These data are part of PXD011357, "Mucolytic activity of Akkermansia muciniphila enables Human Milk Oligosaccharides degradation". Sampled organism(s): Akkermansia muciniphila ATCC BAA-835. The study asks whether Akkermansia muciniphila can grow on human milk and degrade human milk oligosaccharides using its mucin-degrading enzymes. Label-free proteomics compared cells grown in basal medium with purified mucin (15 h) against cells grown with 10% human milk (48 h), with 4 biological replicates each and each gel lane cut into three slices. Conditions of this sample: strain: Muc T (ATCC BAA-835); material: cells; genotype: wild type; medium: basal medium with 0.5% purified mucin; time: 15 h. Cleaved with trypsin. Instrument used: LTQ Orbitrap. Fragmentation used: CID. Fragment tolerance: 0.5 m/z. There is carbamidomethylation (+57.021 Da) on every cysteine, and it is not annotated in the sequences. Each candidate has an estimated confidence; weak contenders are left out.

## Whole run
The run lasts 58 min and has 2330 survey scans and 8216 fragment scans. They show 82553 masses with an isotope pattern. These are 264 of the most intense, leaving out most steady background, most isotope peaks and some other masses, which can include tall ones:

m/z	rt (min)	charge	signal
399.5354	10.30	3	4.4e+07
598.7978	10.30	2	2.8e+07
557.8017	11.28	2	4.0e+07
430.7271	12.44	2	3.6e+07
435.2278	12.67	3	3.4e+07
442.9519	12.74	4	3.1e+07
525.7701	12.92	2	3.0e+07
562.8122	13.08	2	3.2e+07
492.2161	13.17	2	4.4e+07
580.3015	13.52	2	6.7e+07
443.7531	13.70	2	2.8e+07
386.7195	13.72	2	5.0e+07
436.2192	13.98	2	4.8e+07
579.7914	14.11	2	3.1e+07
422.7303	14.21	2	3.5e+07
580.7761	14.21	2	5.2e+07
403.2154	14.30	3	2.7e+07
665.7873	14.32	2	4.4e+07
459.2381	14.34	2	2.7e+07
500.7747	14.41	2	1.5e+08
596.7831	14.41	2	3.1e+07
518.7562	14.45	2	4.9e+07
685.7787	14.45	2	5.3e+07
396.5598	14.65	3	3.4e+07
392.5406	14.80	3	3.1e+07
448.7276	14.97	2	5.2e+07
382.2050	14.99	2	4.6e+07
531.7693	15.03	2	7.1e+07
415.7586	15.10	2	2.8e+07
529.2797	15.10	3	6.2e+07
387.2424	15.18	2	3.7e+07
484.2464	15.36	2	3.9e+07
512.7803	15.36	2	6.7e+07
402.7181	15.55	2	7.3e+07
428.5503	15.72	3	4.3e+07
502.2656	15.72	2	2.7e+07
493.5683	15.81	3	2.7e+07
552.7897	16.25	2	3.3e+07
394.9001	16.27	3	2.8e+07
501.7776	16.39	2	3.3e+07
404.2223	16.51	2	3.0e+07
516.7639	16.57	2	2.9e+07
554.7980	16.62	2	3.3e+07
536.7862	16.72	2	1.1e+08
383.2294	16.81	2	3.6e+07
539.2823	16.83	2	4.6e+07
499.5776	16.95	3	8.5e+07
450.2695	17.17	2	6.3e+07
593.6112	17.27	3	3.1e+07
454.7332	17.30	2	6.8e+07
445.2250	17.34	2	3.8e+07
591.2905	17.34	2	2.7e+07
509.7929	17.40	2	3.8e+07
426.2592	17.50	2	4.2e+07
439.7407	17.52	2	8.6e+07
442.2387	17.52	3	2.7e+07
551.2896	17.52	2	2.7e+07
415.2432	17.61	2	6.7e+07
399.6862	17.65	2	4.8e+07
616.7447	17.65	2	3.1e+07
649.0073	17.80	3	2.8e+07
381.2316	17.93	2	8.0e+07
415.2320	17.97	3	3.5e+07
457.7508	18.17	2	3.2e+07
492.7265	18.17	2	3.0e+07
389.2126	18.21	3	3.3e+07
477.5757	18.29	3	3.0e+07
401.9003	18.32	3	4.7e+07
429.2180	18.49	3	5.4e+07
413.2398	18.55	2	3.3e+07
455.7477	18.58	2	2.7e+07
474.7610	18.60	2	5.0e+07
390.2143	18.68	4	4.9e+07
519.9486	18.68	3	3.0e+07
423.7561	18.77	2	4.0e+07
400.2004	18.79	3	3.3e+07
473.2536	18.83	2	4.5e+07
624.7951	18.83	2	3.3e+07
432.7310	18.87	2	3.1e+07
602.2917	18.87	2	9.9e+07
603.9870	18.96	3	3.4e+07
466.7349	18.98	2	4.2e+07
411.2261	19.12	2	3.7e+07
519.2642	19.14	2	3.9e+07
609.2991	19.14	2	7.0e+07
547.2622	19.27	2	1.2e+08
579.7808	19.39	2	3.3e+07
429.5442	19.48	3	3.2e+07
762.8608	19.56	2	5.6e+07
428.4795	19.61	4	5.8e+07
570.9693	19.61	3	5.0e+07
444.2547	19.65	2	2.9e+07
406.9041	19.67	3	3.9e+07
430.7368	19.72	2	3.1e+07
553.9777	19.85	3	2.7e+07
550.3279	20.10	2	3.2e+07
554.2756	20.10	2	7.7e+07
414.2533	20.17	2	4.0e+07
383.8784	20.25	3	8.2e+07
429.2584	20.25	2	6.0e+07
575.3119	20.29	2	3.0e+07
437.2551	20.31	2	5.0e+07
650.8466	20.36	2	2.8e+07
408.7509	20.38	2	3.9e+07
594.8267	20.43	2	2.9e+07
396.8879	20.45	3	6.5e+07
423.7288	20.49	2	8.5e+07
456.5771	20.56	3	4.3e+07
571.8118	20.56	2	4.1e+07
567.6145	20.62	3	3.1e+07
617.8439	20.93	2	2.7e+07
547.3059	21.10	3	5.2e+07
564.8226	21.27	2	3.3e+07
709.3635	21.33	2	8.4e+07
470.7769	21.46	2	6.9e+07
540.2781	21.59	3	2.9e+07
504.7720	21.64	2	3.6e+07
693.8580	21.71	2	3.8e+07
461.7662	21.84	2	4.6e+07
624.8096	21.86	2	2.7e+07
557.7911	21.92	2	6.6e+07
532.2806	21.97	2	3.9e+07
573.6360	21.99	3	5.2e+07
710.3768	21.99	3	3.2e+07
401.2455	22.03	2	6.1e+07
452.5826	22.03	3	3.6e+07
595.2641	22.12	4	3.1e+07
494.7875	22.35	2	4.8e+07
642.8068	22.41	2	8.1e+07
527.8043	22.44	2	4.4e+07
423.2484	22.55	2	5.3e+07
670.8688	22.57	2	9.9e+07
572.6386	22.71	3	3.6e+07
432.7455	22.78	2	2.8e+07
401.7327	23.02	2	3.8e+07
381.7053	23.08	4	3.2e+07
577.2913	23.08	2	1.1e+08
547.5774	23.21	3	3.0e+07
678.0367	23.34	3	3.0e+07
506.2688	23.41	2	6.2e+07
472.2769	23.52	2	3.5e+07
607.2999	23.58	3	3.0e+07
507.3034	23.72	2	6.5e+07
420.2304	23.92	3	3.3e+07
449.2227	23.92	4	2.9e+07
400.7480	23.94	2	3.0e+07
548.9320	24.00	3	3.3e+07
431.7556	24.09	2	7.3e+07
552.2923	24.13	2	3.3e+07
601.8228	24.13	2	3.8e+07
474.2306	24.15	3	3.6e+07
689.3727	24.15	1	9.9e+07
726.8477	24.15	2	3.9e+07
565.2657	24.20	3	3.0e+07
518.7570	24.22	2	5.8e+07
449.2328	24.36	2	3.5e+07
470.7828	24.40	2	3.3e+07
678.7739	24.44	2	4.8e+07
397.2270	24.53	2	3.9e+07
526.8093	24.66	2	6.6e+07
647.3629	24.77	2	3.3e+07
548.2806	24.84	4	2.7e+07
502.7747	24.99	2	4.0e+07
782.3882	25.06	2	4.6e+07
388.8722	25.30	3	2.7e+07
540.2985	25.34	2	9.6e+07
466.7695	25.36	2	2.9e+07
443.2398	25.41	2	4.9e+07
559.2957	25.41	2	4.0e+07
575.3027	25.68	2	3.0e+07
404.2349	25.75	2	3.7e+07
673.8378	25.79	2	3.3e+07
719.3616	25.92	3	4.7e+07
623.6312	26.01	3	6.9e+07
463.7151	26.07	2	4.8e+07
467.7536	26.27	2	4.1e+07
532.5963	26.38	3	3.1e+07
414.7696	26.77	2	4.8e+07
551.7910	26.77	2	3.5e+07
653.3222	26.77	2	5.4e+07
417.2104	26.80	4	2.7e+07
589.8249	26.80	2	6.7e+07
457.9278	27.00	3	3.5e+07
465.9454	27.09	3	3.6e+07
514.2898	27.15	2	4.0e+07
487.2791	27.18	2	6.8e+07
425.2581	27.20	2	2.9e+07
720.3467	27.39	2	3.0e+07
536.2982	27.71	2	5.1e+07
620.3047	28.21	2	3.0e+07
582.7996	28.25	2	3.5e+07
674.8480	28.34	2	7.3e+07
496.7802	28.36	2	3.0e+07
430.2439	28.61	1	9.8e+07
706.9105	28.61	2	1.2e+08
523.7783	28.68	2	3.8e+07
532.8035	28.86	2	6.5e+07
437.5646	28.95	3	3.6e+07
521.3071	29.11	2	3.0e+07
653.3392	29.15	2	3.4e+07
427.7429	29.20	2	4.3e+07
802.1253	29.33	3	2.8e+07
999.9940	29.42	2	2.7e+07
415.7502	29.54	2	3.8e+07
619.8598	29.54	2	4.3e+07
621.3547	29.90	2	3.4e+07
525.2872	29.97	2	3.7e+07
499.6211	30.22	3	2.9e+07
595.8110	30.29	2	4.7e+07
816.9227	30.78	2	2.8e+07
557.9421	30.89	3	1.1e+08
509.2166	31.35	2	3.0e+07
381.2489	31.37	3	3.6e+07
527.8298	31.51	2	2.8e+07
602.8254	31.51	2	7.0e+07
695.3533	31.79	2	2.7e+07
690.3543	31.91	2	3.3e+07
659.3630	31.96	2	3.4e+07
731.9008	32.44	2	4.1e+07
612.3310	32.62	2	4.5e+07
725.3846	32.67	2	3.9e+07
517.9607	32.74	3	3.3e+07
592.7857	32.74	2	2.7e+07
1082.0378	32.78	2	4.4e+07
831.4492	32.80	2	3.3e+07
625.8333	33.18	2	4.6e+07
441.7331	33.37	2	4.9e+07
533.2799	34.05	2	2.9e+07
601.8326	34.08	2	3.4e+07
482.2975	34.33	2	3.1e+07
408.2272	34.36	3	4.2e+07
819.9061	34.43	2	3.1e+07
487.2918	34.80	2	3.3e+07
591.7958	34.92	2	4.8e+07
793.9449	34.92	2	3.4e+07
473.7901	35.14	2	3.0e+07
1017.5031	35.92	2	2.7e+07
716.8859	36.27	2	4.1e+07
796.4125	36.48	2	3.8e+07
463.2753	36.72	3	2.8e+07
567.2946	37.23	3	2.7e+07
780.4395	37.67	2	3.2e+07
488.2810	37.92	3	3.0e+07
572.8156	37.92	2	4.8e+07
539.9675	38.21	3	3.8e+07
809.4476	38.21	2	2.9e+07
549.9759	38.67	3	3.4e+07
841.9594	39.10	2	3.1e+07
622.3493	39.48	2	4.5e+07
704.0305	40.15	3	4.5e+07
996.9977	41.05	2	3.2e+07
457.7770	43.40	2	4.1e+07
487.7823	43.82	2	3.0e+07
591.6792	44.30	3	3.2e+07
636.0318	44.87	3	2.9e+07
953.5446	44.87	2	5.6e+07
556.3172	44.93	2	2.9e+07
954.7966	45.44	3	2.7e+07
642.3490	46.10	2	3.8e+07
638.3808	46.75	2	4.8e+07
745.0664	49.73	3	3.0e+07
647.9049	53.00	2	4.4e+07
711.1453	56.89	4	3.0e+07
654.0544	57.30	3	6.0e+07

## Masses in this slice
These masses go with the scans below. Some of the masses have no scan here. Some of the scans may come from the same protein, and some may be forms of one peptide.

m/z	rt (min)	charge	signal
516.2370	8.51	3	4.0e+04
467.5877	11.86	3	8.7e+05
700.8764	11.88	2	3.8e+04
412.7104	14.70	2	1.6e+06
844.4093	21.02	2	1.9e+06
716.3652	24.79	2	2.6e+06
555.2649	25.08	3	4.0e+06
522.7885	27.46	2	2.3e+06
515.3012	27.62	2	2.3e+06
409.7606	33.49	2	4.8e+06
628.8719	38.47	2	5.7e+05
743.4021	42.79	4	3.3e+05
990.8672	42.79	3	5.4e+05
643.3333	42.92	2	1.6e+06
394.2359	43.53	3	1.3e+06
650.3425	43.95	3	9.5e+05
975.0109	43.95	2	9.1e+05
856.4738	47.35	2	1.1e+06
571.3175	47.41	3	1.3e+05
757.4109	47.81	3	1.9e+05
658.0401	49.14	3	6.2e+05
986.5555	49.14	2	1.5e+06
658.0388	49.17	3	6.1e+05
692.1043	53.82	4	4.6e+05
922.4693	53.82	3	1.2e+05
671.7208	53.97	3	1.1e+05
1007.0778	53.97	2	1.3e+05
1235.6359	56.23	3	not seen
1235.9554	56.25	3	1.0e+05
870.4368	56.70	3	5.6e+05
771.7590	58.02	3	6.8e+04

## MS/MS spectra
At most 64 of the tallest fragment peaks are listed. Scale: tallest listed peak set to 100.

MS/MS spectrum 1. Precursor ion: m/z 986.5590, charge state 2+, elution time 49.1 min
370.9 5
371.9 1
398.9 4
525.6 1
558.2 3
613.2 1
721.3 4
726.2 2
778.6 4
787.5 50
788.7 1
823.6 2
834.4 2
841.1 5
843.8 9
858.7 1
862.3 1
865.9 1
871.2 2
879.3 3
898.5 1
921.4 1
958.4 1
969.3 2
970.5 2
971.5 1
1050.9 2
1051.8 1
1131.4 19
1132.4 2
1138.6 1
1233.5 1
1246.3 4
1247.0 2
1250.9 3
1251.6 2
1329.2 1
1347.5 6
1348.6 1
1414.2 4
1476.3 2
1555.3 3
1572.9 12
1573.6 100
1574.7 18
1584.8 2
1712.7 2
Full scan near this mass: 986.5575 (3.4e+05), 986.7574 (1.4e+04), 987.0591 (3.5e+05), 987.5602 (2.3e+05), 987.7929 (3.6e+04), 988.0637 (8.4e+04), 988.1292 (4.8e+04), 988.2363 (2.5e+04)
ID: LTAIPETDPLSLYGLQLK (secure)
Identified fragments: y5 at 558.2, y6 at 721.3, y10 at 1131.4, y11 at 1246.3, y12 at 1347.5, y14 at 1573.6, y14²⁺ at 787.5, y15²⁺ at 843.8, y16²⁺ at 879.3, b4 at 398.9, b8 at 841.1, b16 at 1712.7, y10 isotope at 1132.4, y12 isotope at 1348.6, y14 isotope at 1574.7

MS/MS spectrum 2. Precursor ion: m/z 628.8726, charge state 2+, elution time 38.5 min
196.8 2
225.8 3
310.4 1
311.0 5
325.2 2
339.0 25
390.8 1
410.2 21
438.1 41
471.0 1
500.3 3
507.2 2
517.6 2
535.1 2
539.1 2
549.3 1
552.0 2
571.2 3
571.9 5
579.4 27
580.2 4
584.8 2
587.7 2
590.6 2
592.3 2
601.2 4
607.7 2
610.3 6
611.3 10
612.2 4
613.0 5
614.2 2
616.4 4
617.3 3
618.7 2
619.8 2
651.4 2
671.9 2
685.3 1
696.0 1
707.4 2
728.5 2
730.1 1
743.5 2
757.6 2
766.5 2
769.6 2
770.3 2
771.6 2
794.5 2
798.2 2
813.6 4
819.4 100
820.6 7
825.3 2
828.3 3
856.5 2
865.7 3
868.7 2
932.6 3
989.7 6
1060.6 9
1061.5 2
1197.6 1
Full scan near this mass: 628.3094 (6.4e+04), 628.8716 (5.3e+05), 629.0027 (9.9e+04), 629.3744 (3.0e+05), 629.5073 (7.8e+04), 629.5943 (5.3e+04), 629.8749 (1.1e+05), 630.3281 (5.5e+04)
ID: VPAGIPAYILSR (secure)
Identified fragments: y7 at 819.4, y8 at 932.6, y9 at 989.7, y10 at 1060.6, y11²⁺ at 579.4, b4 at 325.2, b5 at 438.1, a5 or y7²⁺ at 410.2, y7 isotope at 820.6, y10 isotope at 1061.5

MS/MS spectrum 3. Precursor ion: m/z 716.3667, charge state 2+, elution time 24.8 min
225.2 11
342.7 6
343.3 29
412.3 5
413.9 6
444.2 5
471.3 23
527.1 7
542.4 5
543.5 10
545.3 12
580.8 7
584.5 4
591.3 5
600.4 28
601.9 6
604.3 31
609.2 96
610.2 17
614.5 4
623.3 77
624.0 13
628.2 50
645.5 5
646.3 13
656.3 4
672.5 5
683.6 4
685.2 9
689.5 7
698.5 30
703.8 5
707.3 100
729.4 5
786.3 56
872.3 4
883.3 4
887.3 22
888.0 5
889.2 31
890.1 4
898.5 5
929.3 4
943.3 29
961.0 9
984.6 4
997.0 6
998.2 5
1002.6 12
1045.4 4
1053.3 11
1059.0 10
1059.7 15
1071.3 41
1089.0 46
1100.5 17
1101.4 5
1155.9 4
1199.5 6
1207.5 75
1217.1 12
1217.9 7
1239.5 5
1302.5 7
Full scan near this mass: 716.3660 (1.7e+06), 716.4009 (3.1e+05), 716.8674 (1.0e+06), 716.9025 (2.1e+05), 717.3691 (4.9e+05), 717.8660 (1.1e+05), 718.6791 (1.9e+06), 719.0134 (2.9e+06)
ID: TLGTGDTPFAQPAR (secure)
Identified fragments: y3 at 343.3, y4 at 471.3, y5 at 542.4, y6 at 689.5, y7 at 786.3, y8 at 887.3, y8²⁺ at 444.2, y9 at 1002.6, y10 at 1059.7, y11²⁺ at 580.8, y12²⁺ at 609.2, b6 at 545.3, b7 at 646.3, y6-NH3 at 672.5, y9-H2O at 984.6, y12-H2O at 1199.5, y12-H2O²⁺ at 600.4, b5-H2O at 412.3, b7-H2O at 628.2, b9-H2O at 872.3, b10-H2O at 943.3, b13-H2O at 1239.5, precursor-H2O²⁺ at 707.3

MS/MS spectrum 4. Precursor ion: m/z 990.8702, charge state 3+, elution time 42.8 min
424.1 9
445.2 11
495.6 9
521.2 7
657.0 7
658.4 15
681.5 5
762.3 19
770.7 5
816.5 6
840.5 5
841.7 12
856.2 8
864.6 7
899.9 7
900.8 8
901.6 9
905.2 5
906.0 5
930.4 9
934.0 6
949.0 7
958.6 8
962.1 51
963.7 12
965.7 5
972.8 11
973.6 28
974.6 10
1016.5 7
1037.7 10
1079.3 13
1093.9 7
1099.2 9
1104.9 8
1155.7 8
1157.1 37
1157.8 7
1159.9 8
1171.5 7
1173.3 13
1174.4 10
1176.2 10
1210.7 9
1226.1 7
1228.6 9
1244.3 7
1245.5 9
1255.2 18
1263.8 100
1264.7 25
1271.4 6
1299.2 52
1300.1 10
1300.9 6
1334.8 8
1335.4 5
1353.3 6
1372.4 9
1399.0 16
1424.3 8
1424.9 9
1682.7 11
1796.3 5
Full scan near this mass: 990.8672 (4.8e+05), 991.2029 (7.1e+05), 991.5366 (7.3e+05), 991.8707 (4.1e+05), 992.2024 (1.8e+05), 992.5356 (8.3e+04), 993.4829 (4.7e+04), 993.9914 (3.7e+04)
ID: LAAPAAGPLPAGSVAPNILLCDSGVNVAAQR (probable)
Identified fragments: y4 at 445.2, y6 at 658.4, y9 at 901.6, y10 at 1016.5, y11 at 1176.2, y18²⁺ at 949.0, y22²⁺ at 1104.9, b5 at 424.1, b9 at 762.3, b11 at 930.4, b14 at 1173.3, b19²⁺ at 841.7, b23²⁺ at 1079.3, b25²⁺ at 1157.1, b27²⁺ at 1263.8, b28²⁺ at 1299.2, b29²⁺ at 1334.8, b30²⁺ at 1399.0, y12-H2O at 1271.4, b14 isotope at 1174.4

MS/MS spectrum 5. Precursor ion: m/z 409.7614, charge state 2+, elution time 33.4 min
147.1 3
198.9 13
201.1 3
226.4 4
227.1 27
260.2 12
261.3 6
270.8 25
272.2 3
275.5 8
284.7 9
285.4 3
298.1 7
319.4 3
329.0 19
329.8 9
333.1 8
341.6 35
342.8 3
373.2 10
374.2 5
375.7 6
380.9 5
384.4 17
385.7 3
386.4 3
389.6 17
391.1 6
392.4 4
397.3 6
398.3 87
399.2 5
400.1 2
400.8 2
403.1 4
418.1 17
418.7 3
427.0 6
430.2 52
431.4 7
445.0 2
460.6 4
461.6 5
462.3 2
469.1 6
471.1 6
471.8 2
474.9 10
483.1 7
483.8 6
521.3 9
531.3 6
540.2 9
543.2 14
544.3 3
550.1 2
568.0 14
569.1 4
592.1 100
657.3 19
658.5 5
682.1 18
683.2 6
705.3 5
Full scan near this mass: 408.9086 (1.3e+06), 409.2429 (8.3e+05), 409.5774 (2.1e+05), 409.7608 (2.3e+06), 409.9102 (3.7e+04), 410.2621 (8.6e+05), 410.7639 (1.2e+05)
ID: LLAFIGGK (favoured)
Identified fragments: y1 at 147.1, y5 at 521.3, y6 at 592.1, y7 at 705.3, b2 at 227.1, b3 at 298.1, b5-H2O at 540.2, a2 at 198.9

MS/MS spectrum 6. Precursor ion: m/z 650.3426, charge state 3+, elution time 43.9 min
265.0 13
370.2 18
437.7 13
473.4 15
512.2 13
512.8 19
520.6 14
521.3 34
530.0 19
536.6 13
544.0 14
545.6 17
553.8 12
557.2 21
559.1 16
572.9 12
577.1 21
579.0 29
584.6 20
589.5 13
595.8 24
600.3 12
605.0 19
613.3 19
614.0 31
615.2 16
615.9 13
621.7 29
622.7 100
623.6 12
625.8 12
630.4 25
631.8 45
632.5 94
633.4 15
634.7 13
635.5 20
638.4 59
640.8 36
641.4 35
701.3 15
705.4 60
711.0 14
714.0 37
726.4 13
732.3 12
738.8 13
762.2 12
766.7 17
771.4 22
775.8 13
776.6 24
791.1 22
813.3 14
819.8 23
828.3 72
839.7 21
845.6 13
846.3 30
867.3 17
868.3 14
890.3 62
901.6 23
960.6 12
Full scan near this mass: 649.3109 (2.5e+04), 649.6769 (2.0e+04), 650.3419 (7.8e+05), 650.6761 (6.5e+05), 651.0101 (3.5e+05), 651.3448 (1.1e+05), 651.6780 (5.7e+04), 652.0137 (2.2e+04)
ID: AAQQSNTGSTLNAALNIFK (secure)
Identified fragments: y4 at 521.3, y6 at 705.4, y8 at 890.3, y14²⁺ at 732.3, y15²⁺ at 775.8, b6 at 600.3, b7 at 701.3, b13²⁺ at 622.7, b17²⁺ at 828.3, b13-H2O²⁺ at 614.0

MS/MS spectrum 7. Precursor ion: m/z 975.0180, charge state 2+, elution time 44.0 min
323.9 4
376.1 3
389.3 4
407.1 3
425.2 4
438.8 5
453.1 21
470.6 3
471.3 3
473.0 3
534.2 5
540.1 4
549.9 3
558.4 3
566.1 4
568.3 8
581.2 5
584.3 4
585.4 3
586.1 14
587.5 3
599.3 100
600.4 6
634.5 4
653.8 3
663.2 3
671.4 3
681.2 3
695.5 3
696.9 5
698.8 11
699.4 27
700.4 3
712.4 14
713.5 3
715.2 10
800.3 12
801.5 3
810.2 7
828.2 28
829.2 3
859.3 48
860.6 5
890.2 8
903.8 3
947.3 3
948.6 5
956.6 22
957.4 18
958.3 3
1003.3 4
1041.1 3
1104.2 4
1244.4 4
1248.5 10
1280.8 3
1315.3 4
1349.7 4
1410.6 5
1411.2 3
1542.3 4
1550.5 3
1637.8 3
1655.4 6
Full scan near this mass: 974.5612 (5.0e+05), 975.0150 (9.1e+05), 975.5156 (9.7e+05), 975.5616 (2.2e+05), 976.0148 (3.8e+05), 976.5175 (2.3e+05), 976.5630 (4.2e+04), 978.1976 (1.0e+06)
ID: AAQQSNTGSTLNAALNIFK (probable)
Identified fragments: y3 at 407.1, y8 at 890.2, y9 at 1003.3, y12 at 1248.5, y13 at 1349.7, y15 at 1550.5, y17²⁺ at 903.8, b13 at 1244.4, b14 at 1315.3, b9-NH3 at 828.2, b15-H2O at 1410.6, b17-H2O at 1637.8, b9-NH3 isotope at 829.2

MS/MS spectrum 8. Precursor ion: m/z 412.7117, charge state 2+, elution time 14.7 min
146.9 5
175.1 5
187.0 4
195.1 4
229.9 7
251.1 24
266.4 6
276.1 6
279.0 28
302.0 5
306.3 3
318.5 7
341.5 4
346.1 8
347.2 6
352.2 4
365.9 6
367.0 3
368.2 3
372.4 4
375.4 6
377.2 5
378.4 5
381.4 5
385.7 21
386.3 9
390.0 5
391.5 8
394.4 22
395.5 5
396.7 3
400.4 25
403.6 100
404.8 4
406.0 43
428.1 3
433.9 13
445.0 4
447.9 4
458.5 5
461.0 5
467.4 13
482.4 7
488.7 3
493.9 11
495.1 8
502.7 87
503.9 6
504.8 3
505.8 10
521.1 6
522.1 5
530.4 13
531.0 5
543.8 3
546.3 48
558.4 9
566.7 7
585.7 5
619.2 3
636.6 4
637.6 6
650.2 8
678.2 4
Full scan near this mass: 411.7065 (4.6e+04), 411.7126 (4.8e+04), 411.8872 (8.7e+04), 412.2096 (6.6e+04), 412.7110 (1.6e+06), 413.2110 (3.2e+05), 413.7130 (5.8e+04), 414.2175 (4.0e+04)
ID: DYSLAQK (favoured)
Identified fragments: y1 at 146.9, y3 at 346.1, y5 at 546.3, b2 at 279.0, b3 at 365.9, b6 at 678.2, a2 at 251.1, precursor-H2O²⁺ at 403.6

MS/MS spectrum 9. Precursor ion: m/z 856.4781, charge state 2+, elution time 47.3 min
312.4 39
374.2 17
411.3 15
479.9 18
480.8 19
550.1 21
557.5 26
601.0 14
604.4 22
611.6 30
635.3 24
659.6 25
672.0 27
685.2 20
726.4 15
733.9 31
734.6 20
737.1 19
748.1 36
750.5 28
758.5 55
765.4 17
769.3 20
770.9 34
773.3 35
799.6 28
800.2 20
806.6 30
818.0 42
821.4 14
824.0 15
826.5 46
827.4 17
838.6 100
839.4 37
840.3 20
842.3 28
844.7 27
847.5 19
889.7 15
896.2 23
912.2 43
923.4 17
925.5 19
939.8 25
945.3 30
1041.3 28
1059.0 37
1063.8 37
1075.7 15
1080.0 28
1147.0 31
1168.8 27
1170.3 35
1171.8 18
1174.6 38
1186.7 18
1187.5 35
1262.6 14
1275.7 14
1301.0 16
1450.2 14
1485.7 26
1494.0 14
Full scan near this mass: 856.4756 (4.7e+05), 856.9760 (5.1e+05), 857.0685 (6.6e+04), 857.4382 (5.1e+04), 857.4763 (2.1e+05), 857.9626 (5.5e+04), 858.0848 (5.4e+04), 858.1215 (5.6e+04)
ID: LLGQLQDWDGALALAK (probable)
Identified fragments: y8 at 758.5, y11 at 1187.5, y14 at 1485.7, y15²⁺ at 800.2, b6-H2O at 635.3, b7-H2O at 750.5, precursor-H2O²⁺ at 847.5

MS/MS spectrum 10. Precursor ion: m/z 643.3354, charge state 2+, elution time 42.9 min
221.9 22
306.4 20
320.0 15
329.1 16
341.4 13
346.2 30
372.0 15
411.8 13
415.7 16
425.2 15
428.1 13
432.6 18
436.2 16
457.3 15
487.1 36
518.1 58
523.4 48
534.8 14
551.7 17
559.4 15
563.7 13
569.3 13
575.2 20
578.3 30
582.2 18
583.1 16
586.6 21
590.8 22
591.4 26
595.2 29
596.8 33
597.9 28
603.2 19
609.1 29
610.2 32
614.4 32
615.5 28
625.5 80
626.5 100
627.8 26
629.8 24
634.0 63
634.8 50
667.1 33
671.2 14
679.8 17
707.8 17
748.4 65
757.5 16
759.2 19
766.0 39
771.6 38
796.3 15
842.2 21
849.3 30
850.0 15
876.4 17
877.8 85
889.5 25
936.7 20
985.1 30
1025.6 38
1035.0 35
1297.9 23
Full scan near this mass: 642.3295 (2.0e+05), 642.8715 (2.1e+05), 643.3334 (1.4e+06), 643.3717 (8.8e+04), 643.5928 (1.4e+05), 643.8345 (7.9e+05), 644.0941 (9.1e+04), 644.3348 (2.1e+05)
ID: SYWTAVGLFNK (uncertain)
Identified fragments: y5 at 578.3, y7 at 748.4, y8 at 849.3, y8²⁺ at 425.2, y9²⁺ at 518.1, b5 at 609.1, b9 at 1025.6, precursor-H2O²⁺ at 634.0

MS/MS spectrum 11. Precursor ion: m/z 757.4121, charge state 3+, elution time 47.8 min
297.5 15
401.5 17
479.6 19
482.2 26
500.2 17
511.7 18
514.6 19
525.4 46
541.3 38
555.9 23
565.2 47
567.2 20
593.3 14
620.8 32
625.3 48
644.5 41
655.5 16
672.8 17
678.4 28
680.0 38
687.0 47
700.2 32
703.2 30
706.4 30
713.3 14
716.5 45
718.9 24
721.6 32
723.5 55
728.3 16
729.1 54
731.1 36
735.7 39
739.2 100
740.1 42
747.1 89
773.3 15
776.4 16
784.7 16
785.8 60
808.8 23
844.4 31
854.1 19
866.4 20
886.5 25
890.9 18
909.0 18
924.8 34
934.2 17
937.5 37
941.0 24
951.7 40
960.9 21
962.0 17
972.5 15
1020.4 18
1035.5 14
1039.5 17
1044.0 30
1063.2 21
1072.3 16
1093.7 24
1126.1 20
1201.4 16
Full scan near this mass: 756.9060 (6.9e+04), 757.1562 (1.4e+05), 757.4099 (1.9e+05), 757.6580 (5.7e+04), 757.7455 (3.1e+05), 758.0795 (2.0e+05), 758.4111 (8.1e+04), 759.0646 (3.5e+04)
ID: KAINLCTEILDTPNLGLAWK (outside chance)
Identified fragments: y14²⁺ at 785.8, y15²⁺ at 866.4, b6 at 700.2, b12²⁺ at 687.0, b17²⁺ at 934.2, b7²⁺ or y7²⁺ at 401.5, y4-NH3 or y9²⁺ at 500.2, y13²⁺ or b13²⁺ at 735.7

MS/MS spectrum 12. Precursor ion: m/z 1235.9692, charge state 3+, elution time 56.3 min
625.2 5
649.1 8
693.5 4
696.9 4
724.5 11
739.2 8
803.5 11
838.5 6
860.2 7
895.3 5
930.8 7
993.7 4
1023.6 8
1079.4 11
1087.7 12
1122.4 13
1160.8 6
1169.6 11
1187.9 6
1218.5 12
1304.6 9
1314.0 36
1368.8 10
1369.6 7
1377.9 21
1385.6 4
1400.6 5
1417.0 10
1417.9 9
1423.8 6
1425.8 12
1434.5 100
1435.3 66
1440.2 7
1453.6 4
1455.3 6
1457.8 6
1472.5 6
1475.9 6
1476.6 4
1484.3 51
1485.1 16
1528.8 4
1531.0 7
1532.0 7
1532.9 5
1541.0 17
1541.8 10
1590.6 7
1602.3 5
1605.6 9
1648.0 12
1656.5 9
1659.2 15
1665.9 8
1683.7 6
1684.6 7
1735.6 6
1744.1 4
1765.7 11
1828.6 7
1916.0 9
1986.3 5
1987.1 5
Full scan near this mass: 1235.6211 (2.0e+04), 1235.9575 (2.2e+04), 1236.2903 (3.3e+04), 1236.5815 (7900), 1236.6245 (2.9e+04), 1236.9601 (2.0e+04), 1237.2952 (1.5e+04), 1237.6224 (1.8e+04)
ID: LLLADVLVNQECYQNAAAILEQLKTEDGTDSNR selected as M+1 (probable)
Identified fragments: y6 at 649.1, y10 at 1122.4, y14 at 1605.6, y14²⁺ at 803.5, y15²⁺ at 860.2, y16²⁺ at 895.3, y19²⁺ at 1023.6, y20²⁺ at 1087.7, y23²⁺ at 1314.0, y24²⁺ at 1377.9, y25²⁺ at 1434.5, y26²⁺ at 1484.3, y27²⁺ at 1541.0, y28²⁺ at 1590.6, y29²⁺ at 1648.0, b6 at 625.2, b17 at 1916.0, b27²⁺ at 1528.8, b32²⁺ at 1765.7, y11-NH3 at 1218.5, y23-H2O²⁺ at 1304.6, y25-H2O²⁺ at 1425.8, b30-H2O²⁺ at 1656.5, b12 or y24-H2O²⁺ at 1368.8

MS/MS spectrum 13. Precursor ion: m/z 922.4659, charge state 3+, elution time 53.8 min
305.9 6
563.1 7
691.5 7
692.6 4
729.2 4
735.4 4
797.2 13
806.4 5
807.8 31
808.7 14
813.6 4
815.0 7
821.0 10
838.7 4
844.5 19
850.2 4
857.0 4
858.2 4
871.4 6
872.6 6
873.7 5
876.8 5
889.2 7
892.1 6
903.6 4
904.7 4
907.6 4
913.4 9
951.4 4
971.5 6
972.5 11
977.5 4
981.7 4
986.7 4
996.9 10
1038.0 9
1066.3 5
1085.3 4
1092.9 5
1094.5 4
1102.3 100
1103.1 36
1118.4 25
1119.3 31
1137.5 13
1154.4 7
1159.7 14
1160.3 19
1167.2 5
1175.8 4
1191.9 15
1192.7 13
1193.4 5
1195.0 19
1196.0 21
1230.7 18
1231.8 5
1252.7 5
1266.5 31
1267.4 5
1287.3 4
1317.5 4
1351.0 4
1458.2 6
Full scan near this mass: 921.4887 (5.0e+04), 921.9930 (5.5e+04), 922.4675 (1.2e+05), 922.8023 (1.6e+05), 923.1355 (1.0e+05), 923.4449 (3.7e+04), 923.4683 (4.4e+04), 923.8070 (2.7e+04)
ID: SFAAADPLTDKIGQNVADFLAADMKR (probable)
Identified fragments: y6 at 691.5, y10 at 1137.5, y16²⁺ at 889.2, y18²⁺ at 996.9, y20²⁺ at 1102.3, y21²⁺ at 1159.7, y22²⁺ at 1195.0, y22³⁺ at 797.2, y23³⁺ at 821.0, y24²⁺ at 1266.5, y24³⁺ at 844.5, b19²⁺ at 981.7, b20²⁺ at 1038.0, b10-H2O at 971.5, b19-H2O²⁺ or b10-NH3 at 972.5, b12 or y23²⁺ at 1230.7, y6 isotope at 692.6

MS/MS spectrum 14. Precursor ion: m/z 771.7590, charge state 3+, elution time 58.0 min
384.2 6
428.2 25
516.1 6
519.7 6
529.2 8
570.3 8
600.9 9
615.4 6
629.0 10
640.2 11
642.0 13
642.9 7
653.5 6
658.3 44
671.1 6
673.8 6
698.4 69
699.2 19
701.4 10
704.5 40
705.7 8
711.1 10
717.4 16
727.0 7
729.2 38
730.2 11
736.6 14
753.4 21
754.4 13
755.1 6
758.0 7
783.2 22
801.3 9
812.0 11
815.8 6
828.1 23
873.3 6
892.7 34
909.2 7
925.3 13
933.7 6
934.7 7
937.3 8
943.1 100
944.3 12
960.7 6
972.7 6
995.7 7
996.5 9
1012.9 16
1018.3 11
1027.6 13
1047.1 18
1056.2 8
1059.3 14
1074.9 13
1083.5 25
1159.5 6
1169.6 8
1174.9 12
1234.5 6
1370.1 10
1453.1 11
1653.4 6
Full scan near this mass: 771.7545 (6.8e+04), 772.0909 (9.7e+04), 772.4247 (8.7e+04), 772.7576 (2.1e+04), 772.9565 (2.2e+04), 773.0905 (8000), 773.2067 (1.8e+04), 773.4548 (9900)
ID: MAPQAAELLANFITLAETPALK (secure)
Identified fragments: y4 at 428.2, y5 at 529.2, y6 at 658.3, y7 at 729.2, b6 at 570.3, b9 at 925.3, b10 at 996.5, b14²⁺ at 736.6, b16²⁺ at 828.1, b17²⁺ at 892.7, b20²⁺ at 1027.6, y6-H2O at 640.2, y20-H2O²⁺ at 1047.1, b21-H2O²⁺ at 1074.9, a7 at 671.1, y7 isotope at 730.2

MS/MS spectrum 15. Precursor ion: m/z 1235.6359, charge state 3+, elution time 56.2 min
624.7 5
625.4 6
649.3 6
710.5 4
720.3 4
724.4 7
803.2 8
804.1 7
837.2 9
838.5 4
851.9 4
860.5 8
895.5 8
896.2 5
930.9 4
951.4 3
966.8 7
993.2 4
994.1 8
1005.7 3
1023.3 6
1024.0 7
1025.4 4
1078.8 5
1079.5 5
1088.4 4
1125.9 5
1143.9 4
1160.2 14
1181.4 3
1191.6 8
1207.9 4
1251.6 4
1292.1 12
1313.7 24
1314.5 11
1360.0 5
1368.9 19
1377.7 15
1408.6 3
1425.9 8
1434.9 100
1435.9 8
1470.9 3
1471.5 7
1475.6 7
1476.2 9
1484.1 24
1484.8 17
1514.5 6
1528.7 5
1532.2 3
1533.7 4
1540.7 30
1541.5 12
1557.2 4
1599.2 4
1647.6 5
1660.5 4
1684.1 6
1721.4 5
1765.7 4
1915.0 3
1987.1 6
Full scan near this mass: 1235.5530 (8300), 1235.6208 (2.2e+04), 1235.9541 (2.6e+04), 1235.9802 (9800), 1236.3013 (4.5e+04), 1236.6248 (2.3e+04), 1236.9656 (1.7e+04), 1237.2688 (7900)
ID: LLLADVLVNQECYQNAAAILEQLKTEDGTDSNR (probable)
Identified fragments: y14²⁺ at 803.2, y17²⁺ at 930.9, y19²⁺ at 1023.3, y23²⁺ at 1313.7, y24²⁺ at 1377.7, y25²⁺ at 1434.9, y26²⁺ at 1484.1, y27²⁺ at 1540.7, y29²⁺ at 1647.6, b8 at 837.2, b9 at 951.4, b10 at 1079.5, b23²⁺ at 1292.1, b27²⁺ at 1528.7, b28²⁺ at 1557.2, b32²⁺ at 1765.7, b7-H2O at 720.3, b13-NH3 at 1514.5, y24-NH3²⁺ or y24-H2O²⁺ at 1368.9

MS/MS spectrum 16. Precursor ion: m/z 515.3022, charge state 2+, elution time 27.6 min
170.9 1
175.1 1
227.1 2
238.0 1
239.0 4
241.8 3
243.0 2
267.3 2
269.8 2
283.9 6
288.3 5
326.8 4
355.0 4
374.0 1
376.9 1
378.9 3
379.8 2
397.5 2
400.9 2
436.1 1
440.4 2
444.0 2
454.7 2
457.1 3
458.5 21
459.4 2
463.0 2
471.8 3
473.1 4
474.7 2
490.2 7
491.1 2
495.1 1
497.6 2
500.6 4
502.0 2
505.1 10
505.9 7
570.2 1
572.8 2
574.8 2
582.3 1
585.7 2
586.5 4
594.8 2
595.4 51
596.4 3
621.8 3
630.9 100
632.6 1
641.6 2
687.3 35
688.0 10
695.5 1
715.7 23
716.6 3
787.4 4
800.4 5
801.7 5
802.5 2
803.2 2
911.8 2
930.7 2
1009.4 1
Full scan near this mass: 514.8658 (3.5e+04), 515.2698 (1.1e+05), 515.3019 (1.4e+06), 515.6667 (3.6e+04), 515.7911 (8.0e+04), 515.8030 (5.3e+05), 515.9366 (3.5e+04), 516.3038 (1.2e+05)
ID: IEEASVLLR (uncertain)
Identified fragments: y2 at 288.3, y7 at 787.4, y8²⁺ at 458.5, y6-NH3 at 641.6

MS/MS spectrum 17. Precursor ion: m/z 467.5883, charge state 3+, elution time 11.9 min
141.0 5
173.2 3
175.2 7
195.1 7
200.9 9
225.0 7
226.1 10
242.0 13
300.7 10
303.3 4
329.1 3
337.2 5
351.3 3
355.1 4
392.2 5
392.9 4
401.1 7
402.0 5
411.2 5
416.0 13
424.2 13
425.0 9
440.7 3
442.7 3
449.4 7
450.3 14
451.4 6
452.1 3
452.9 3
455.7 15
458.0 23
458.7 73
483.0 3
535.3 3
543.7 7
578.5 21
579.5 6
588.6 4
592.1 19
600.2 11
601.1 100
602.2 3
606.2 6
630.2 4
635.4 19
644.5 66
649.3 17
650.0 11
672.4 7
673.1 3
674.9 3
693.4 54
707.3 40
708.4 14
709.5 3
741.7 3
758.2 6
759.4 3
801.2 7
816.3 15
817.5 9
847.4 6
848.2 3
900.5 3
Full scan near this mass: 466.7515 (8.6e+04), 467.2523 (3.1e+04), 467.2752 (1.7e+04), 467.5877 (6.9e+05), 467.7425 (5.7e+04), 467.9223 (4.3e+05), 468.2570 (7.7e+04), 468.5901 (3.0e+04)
ID: LSDGKAQTPQSIR (secure)
Identified fragments: y1 at 175.2, y5 at 600.2, y5²⁺ at 300.7, y8 at 900.5, y11²⁺ at 601.1, y12²⁺ at 644.5, b2 at 200.9, b8 at 801.2, y12-H2O²⁺ at 635.4, b4-H2O at 355.1

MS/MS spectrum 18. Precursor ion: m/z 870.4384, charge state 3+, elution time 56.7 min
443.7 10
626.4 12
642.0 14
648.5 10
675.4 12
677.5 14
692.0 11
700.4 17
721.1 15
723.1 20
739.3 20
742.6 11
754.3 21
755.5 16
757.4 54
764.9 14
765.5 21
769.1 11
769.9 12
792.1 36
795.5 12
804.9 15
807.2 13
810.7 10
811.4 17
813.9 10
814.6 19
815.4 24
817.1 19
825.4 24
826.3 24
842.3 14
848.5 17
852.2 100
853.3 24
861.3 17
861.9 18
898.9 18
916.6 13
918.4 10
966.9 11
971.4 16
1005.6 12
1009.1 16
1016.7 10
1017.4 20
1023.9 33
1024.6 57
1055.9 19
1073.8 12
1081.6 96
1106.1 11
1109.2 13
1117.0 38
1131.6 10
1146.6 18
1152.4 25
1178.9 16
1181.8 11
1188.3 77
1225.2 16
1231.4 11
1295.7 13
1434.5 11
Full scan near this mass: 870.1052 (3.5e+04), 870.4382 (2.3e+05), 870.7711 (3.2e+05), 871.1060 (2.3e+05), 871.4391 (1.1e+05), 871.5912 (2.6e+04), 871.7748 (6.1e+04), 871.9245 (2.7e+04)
Against scan 13, the neutral mass is about 156.08 Da lighter. Moved by the same mass, divided by the ion's charge: scan 13's y20²⁺ to 1023.9 (y19²⁺ here), y21²⁺ to 1081.6 (y20²⁺ here), y22²⁺ to 1117.0 (y21²⁺ here), y24²⁺ to 1188.3 (y23²⁺ here).
ID: SFAAADPLTDKIGQNVADFLAADMK (secure)
Identified fragments: y6 at 648.5, y7 at 795.5, y19²⁺ at 1023.9, y20²⁺ at 1081.6, y21²⁺ at 1117.0, y22²⁺ at 1152.4, y23²⁺ at 1188.3, b15²⁺ at 765.5, b16²⁺ at 815.4, b21²⁺ at 1073.8, b22²⁺ at 1109.2, b10-H2O at 971.4

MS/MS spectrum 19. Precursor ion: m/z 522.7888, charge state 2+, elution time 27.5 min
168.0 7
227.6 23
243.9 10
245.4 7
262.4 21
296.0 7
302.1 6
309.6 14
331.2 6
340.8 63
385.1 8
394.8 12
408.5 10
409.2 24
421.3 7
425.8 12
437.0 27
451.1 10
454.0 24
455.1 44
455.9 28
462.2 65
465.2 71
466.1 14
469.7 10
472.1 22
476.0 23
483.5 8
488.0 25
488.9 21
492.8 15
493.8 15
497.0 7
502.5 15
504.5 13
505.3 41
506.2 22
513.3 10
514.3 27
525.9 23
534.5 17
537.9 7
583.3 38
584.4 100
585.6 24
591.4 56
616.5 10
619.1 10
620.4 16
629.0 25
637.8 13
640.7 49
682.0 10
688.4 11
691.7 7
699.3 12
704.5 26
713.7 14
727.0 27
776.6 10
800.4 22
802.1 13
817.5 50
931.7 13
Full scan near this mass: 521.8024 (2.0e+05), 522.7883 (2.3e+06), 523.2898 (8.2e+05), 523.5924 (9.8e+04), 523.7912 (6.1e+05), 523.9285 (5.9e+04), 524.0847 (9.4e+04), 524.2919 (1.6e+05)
ID: LNILEAESR (secure)
Identified fragments: y2 at 262.4, y4 at 462.2, y5 at 591.4, y5²⁺ at 296.0, y6 at 704.5, y7 at 817.5, y7²⁺ at 409.2, y8 at 931.7, b5 at 583.3, y7-NH3 at 800.4

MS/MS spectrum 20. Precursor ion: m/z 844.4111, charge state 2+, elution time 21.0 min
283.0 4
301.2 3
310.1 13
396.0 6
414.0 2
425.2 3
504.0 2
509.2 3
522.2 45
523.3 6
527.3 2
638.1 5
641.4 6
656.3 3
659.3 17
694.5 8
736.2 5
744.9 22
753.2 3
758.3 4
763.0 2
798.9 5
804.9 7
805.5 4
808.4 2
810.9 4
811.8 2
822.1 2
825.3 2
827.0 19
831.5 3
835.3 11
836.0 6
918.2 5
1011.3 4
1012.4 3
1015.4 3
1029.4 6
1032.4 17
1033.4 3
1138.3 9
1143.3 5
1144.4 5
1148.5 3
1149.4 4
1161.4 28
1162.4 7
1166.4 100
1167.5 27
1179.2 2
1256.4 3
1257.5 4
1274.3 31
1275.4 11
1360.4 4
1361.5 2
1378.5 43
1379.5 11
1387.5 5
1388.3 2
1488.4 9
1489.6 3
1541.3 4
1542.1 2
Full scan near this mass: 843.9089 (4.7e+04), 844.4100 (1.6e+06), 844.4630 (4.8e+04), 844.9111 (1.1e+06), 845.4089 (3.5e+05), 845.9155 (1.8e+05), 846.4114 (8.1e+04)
ID: AQTIIENCVHPDYK (secure)
Identified fragments: y2 at 310.1, y3 at 425.2, y4 at 522.2, y5 at 659.3, y6 at 758.3, y7 at 918.2, y8 at 1032.4, y9 at 1161.4, y10 at 1274.3, y11 at 1387.5, y12 at 1488.4, y12²⁺ at 744.9, b3 at 301.2, b4 at 414.0, b5 at 527.3, b6 at 656.3, b9 at 1029.4, b10 at 1166.4, b12 at 1378.5, y4-H2O at 504.0, y8-NH3 at 1015.4, y9-H2O at 1143.3, y9-NH3 at 1144.4, y10-H2O at 1256.4, y10-NH3 at 1257.5, b3-H2O at 283.0, b4-H2O at 396.0, b5-H2O at 509.2, b7-NH3 at 753.2, b9-H2O at 1011.3, b10-H2O at 1148.5, b10-NH3 at 1149.4, b12-H2O at 1360.4, a10 at 1138.3, precursor-H2O²⁺ at 835.3, y4 isotope at 523.3, y8 isotope at 1033.4, y9 isotope at 1162.4, b10 isotope at 1167.5, y10 isotope at 1275.4, b12 isotope at 1379.5, y12 isotope at 1489.6

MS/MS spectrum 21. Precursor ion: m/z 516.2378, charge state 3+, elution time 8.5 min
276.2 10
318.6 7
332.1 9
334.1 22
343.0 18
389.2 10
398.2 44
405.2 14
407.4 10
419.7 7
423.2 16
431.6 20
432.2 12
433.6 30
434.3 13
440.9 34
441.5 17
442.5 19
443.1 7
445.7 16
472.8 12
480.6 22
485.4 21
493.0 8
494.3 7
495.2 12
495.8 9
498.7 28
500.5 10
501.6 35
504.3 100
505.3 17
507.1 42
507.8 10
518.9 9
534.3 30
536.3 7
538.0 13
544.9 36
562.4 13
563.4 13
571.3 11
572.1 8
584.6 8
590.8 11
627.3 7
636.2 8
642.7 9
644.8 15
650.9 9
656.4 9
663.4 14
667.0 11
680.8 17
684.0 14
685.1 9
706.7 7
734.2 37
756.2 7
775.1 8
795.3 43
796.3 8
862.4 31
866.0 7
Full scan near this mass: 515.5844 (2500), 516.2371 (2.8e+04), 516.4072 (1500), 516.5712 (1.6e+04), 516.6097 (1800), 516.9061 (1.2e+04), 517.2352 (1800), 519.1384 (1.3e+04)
ID: EKSNPEQAEEETR (secure)
Identified fragments: y2 at 276.2, y3 at 405.2, y4 at 534.3, y5 at 663.4, y6 at 734.2, y7 at 862.4, y9²⁺ at 544.9, b7²⁺ at 407.4, b8²⁺ at 443.1, b9²⁺ at 507.1, b10²⁺ at 572.1, b7-H2O²⁺ at 398.2, b11-H2O²⁺ at 627.3

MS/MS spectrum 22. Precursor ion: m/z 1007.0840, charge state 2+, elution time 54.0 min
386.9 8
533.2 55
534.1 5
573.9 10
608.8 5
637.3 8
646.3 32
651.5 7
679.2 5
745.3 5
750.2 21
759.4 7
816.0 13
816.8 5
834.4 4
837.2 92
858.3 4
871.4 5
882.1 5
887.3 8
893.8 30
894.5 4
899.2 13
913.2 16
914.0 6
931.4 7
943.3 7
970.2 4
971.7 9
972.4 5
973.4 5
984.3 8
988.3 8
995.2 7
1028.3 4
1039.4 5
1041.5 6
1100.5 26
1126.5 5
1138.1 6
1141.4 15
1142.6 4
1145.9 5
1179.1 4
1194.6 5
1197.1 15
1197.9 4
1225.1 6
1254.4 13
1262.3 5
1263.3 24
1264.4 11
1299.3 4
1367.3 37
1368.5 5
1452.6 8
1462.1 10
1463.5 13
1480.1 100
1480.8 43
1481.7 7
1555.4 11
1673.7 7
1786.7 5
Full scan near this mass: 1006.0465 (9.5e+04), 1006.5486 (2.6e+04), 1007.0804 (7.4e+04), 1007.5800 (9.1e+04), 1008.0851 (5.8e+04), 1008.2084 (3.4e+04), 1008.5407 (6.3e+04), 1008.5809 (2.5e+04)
ID: LILPVTLYVNAGILPECK (secure)
Identified fragments: y4 at 533.2, y5 at 646.3, y6 at 759.4, y7 at 816.0, y8 at 887.3, y10 at 1100.5, y11 at 1263.3, y15 at 1673.7, y15²⁺ at 837.2, y16 at 1786.7, y16²⁺ at 893.8, b6 at 637.3, b7 at 750.2, b8 at 913.2, b10 at 1126.5, b12 at 1254.4, y9-NH3 at 984.3, b14-NH3 at 1463.5, y4 isotope at 534.1, b8 isotope at 914.0, y11 isotope at 1264.4

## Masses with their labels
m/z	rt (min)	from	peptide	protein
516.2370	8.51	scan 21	EKSNPEQAEEETR	TPR repeat-containing protein (B2UNJ2)
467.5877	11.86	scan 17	LSDGKAQTPQSIR	Succinate CoA transferase (B2UMA1)
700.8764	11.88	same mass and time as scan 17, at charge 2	LSDGKAQTPQSIR	Succinate CoA transferase (B2UMA1)
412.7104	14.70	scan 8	DYSLAQK (uncertain)	TPR repeat-containing protein (B2UNJ2), if the peptide is right
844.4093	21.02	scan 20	AQTIIENCVHPDYK	Succinate CoA transferase (B2UMA1)
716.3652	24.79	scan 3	TLGTGDTPFAQPAR	TPR repeat-containing protein (B2UNJ2)
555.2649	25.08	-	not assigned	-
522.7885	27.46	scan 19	LNILEAESR	TPR repeat-containing protein (B2UNJ2)
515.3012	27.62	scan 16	IEEASVLLR (uncertain)	TPR repeat-containing protein (B2UNJ2), if the peptide is right
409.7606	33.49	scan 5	LLAFIGGK (uncertain)	TPR repeat-containing protein (B2UNJ2), if the peptide is right
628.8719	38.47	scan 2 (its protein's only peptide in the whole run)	VPAGIPAYILSR	RND efflux system, outer membrane lipoprotein, NodT family (B2UP82) (rests on one peptide)
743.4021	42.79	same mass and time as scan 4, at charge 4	LAAPAAGPLPAGSVAPNILLCDSGVNVAAQR	Biotin/lipoyl attachment domain-containing protein (B2UQP4)
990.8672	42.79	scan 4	LAAPAAGPLPAGSVAPNILLCDSGVNVAAQR	Biotin/lipoyl attachment domain-containing protein (B2UQP4)
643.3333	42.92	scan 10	SYWTAVGLFNK (only a guess)	TPR repeat-containing protein (B2UNJ2), if the peptide is right
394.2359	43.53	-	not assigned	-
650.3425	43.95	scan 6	AAQQSNTGSTLNAALNIFK	TPR repeat-containing protein (B2UNJ2)
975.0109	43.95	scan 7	AAQQSNTGSTLNAALNIFK	TPR repeat-containing protein (B2UNJ2)
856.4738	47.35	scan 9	LLGQLQDWDGALALAK	TPR repeat-containing protein (B2UNJ2)
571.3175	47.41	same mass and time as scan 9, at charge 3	LLGQLQDWDGALALAK	TPR repeat-containing protein (B2UNJ2)
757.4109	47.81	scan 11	KAINLCTEILDTPNLGLAWK (only a guess)	TPR repeat-containing protein (B2UNJ2), if the peptide is right
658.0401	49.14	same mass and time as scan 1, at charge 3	LTAIPETDPLSLYGLQLK	TPR repeat-containing protein (B2UNJ2)
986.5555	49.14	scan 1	LTAIPETDPLSLYGLQLK	TPR repeat-containing protein (B2UNJ2)
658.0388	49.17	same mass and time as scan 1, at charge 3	LTAIPETDPLSLYGLQLK	TPR repeat-containing protein (B2UNJ2)
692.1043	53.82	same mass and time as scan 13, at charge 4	SFAAADPLTDKIGQNVADFLAADMKR	Succinate CoA transferase (B2UMA1)
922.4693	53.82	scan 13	SFAAADPLTDKIGQNVADFLAADMKR	Succinate CoA transferase (B2UMA1)
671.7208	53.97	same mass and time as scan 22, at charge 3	LILPVTLYVNAGILPECK	Biotin/lipoyl attachment domain-containing protein (B2UQP4)
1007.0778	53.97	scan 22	LILPVTLYVNAGILPECK	Biotin/lipoyl attachment domain-containing protein (B2UQP4)
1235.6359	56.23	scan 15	LLLADVLVNQECYQNAAAILEQLKTEDGTDSNR	TPR repeat-containing protein (B2UNJ2)
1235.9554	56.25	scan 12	LLLADVLVNQECYQNAAAILEQLKTEDGTDSNR selected as M+1	TPR repeat-containing protein (B2UNJ2)
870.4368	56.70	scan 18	SFAAADPLTDKIGQNVADFLAADMK	Succinate CoA transferase (B2UMA1)
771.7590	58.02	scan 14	MAPQAAELLANFITLAETPALK	TPR repeat-containing protein (B2UNJ2)

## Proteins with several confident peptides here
- Scans 1, 3, 6, 7, 9, 12, 14, 15, 19 and 21: 8 peptides of TPR repeat-containing protein (Amuc_0466, B2UNJ2). These scans cover residues 141-158, 192-224, 280-292, 512-533, 578-586, 656-688 and 820-835 of its 884 residues. Scans 5, 8, 10, 11 and 16 may belong here too.
- Scans 4 and 22: 2 peptides of Biotin/lipoyl attachment domain-containing protein (Amuc_0947, B2UQP4). These scans cover residues 248-278 and 309-326 of its 346 residues.
- Scans 13, 17, 18 and 20: 4 peptides of Succinate CoA transferase (Amuc_0206, B2UMA1). These scans cover residues 220-245, 440-453 and 462-474 of its 498 residues.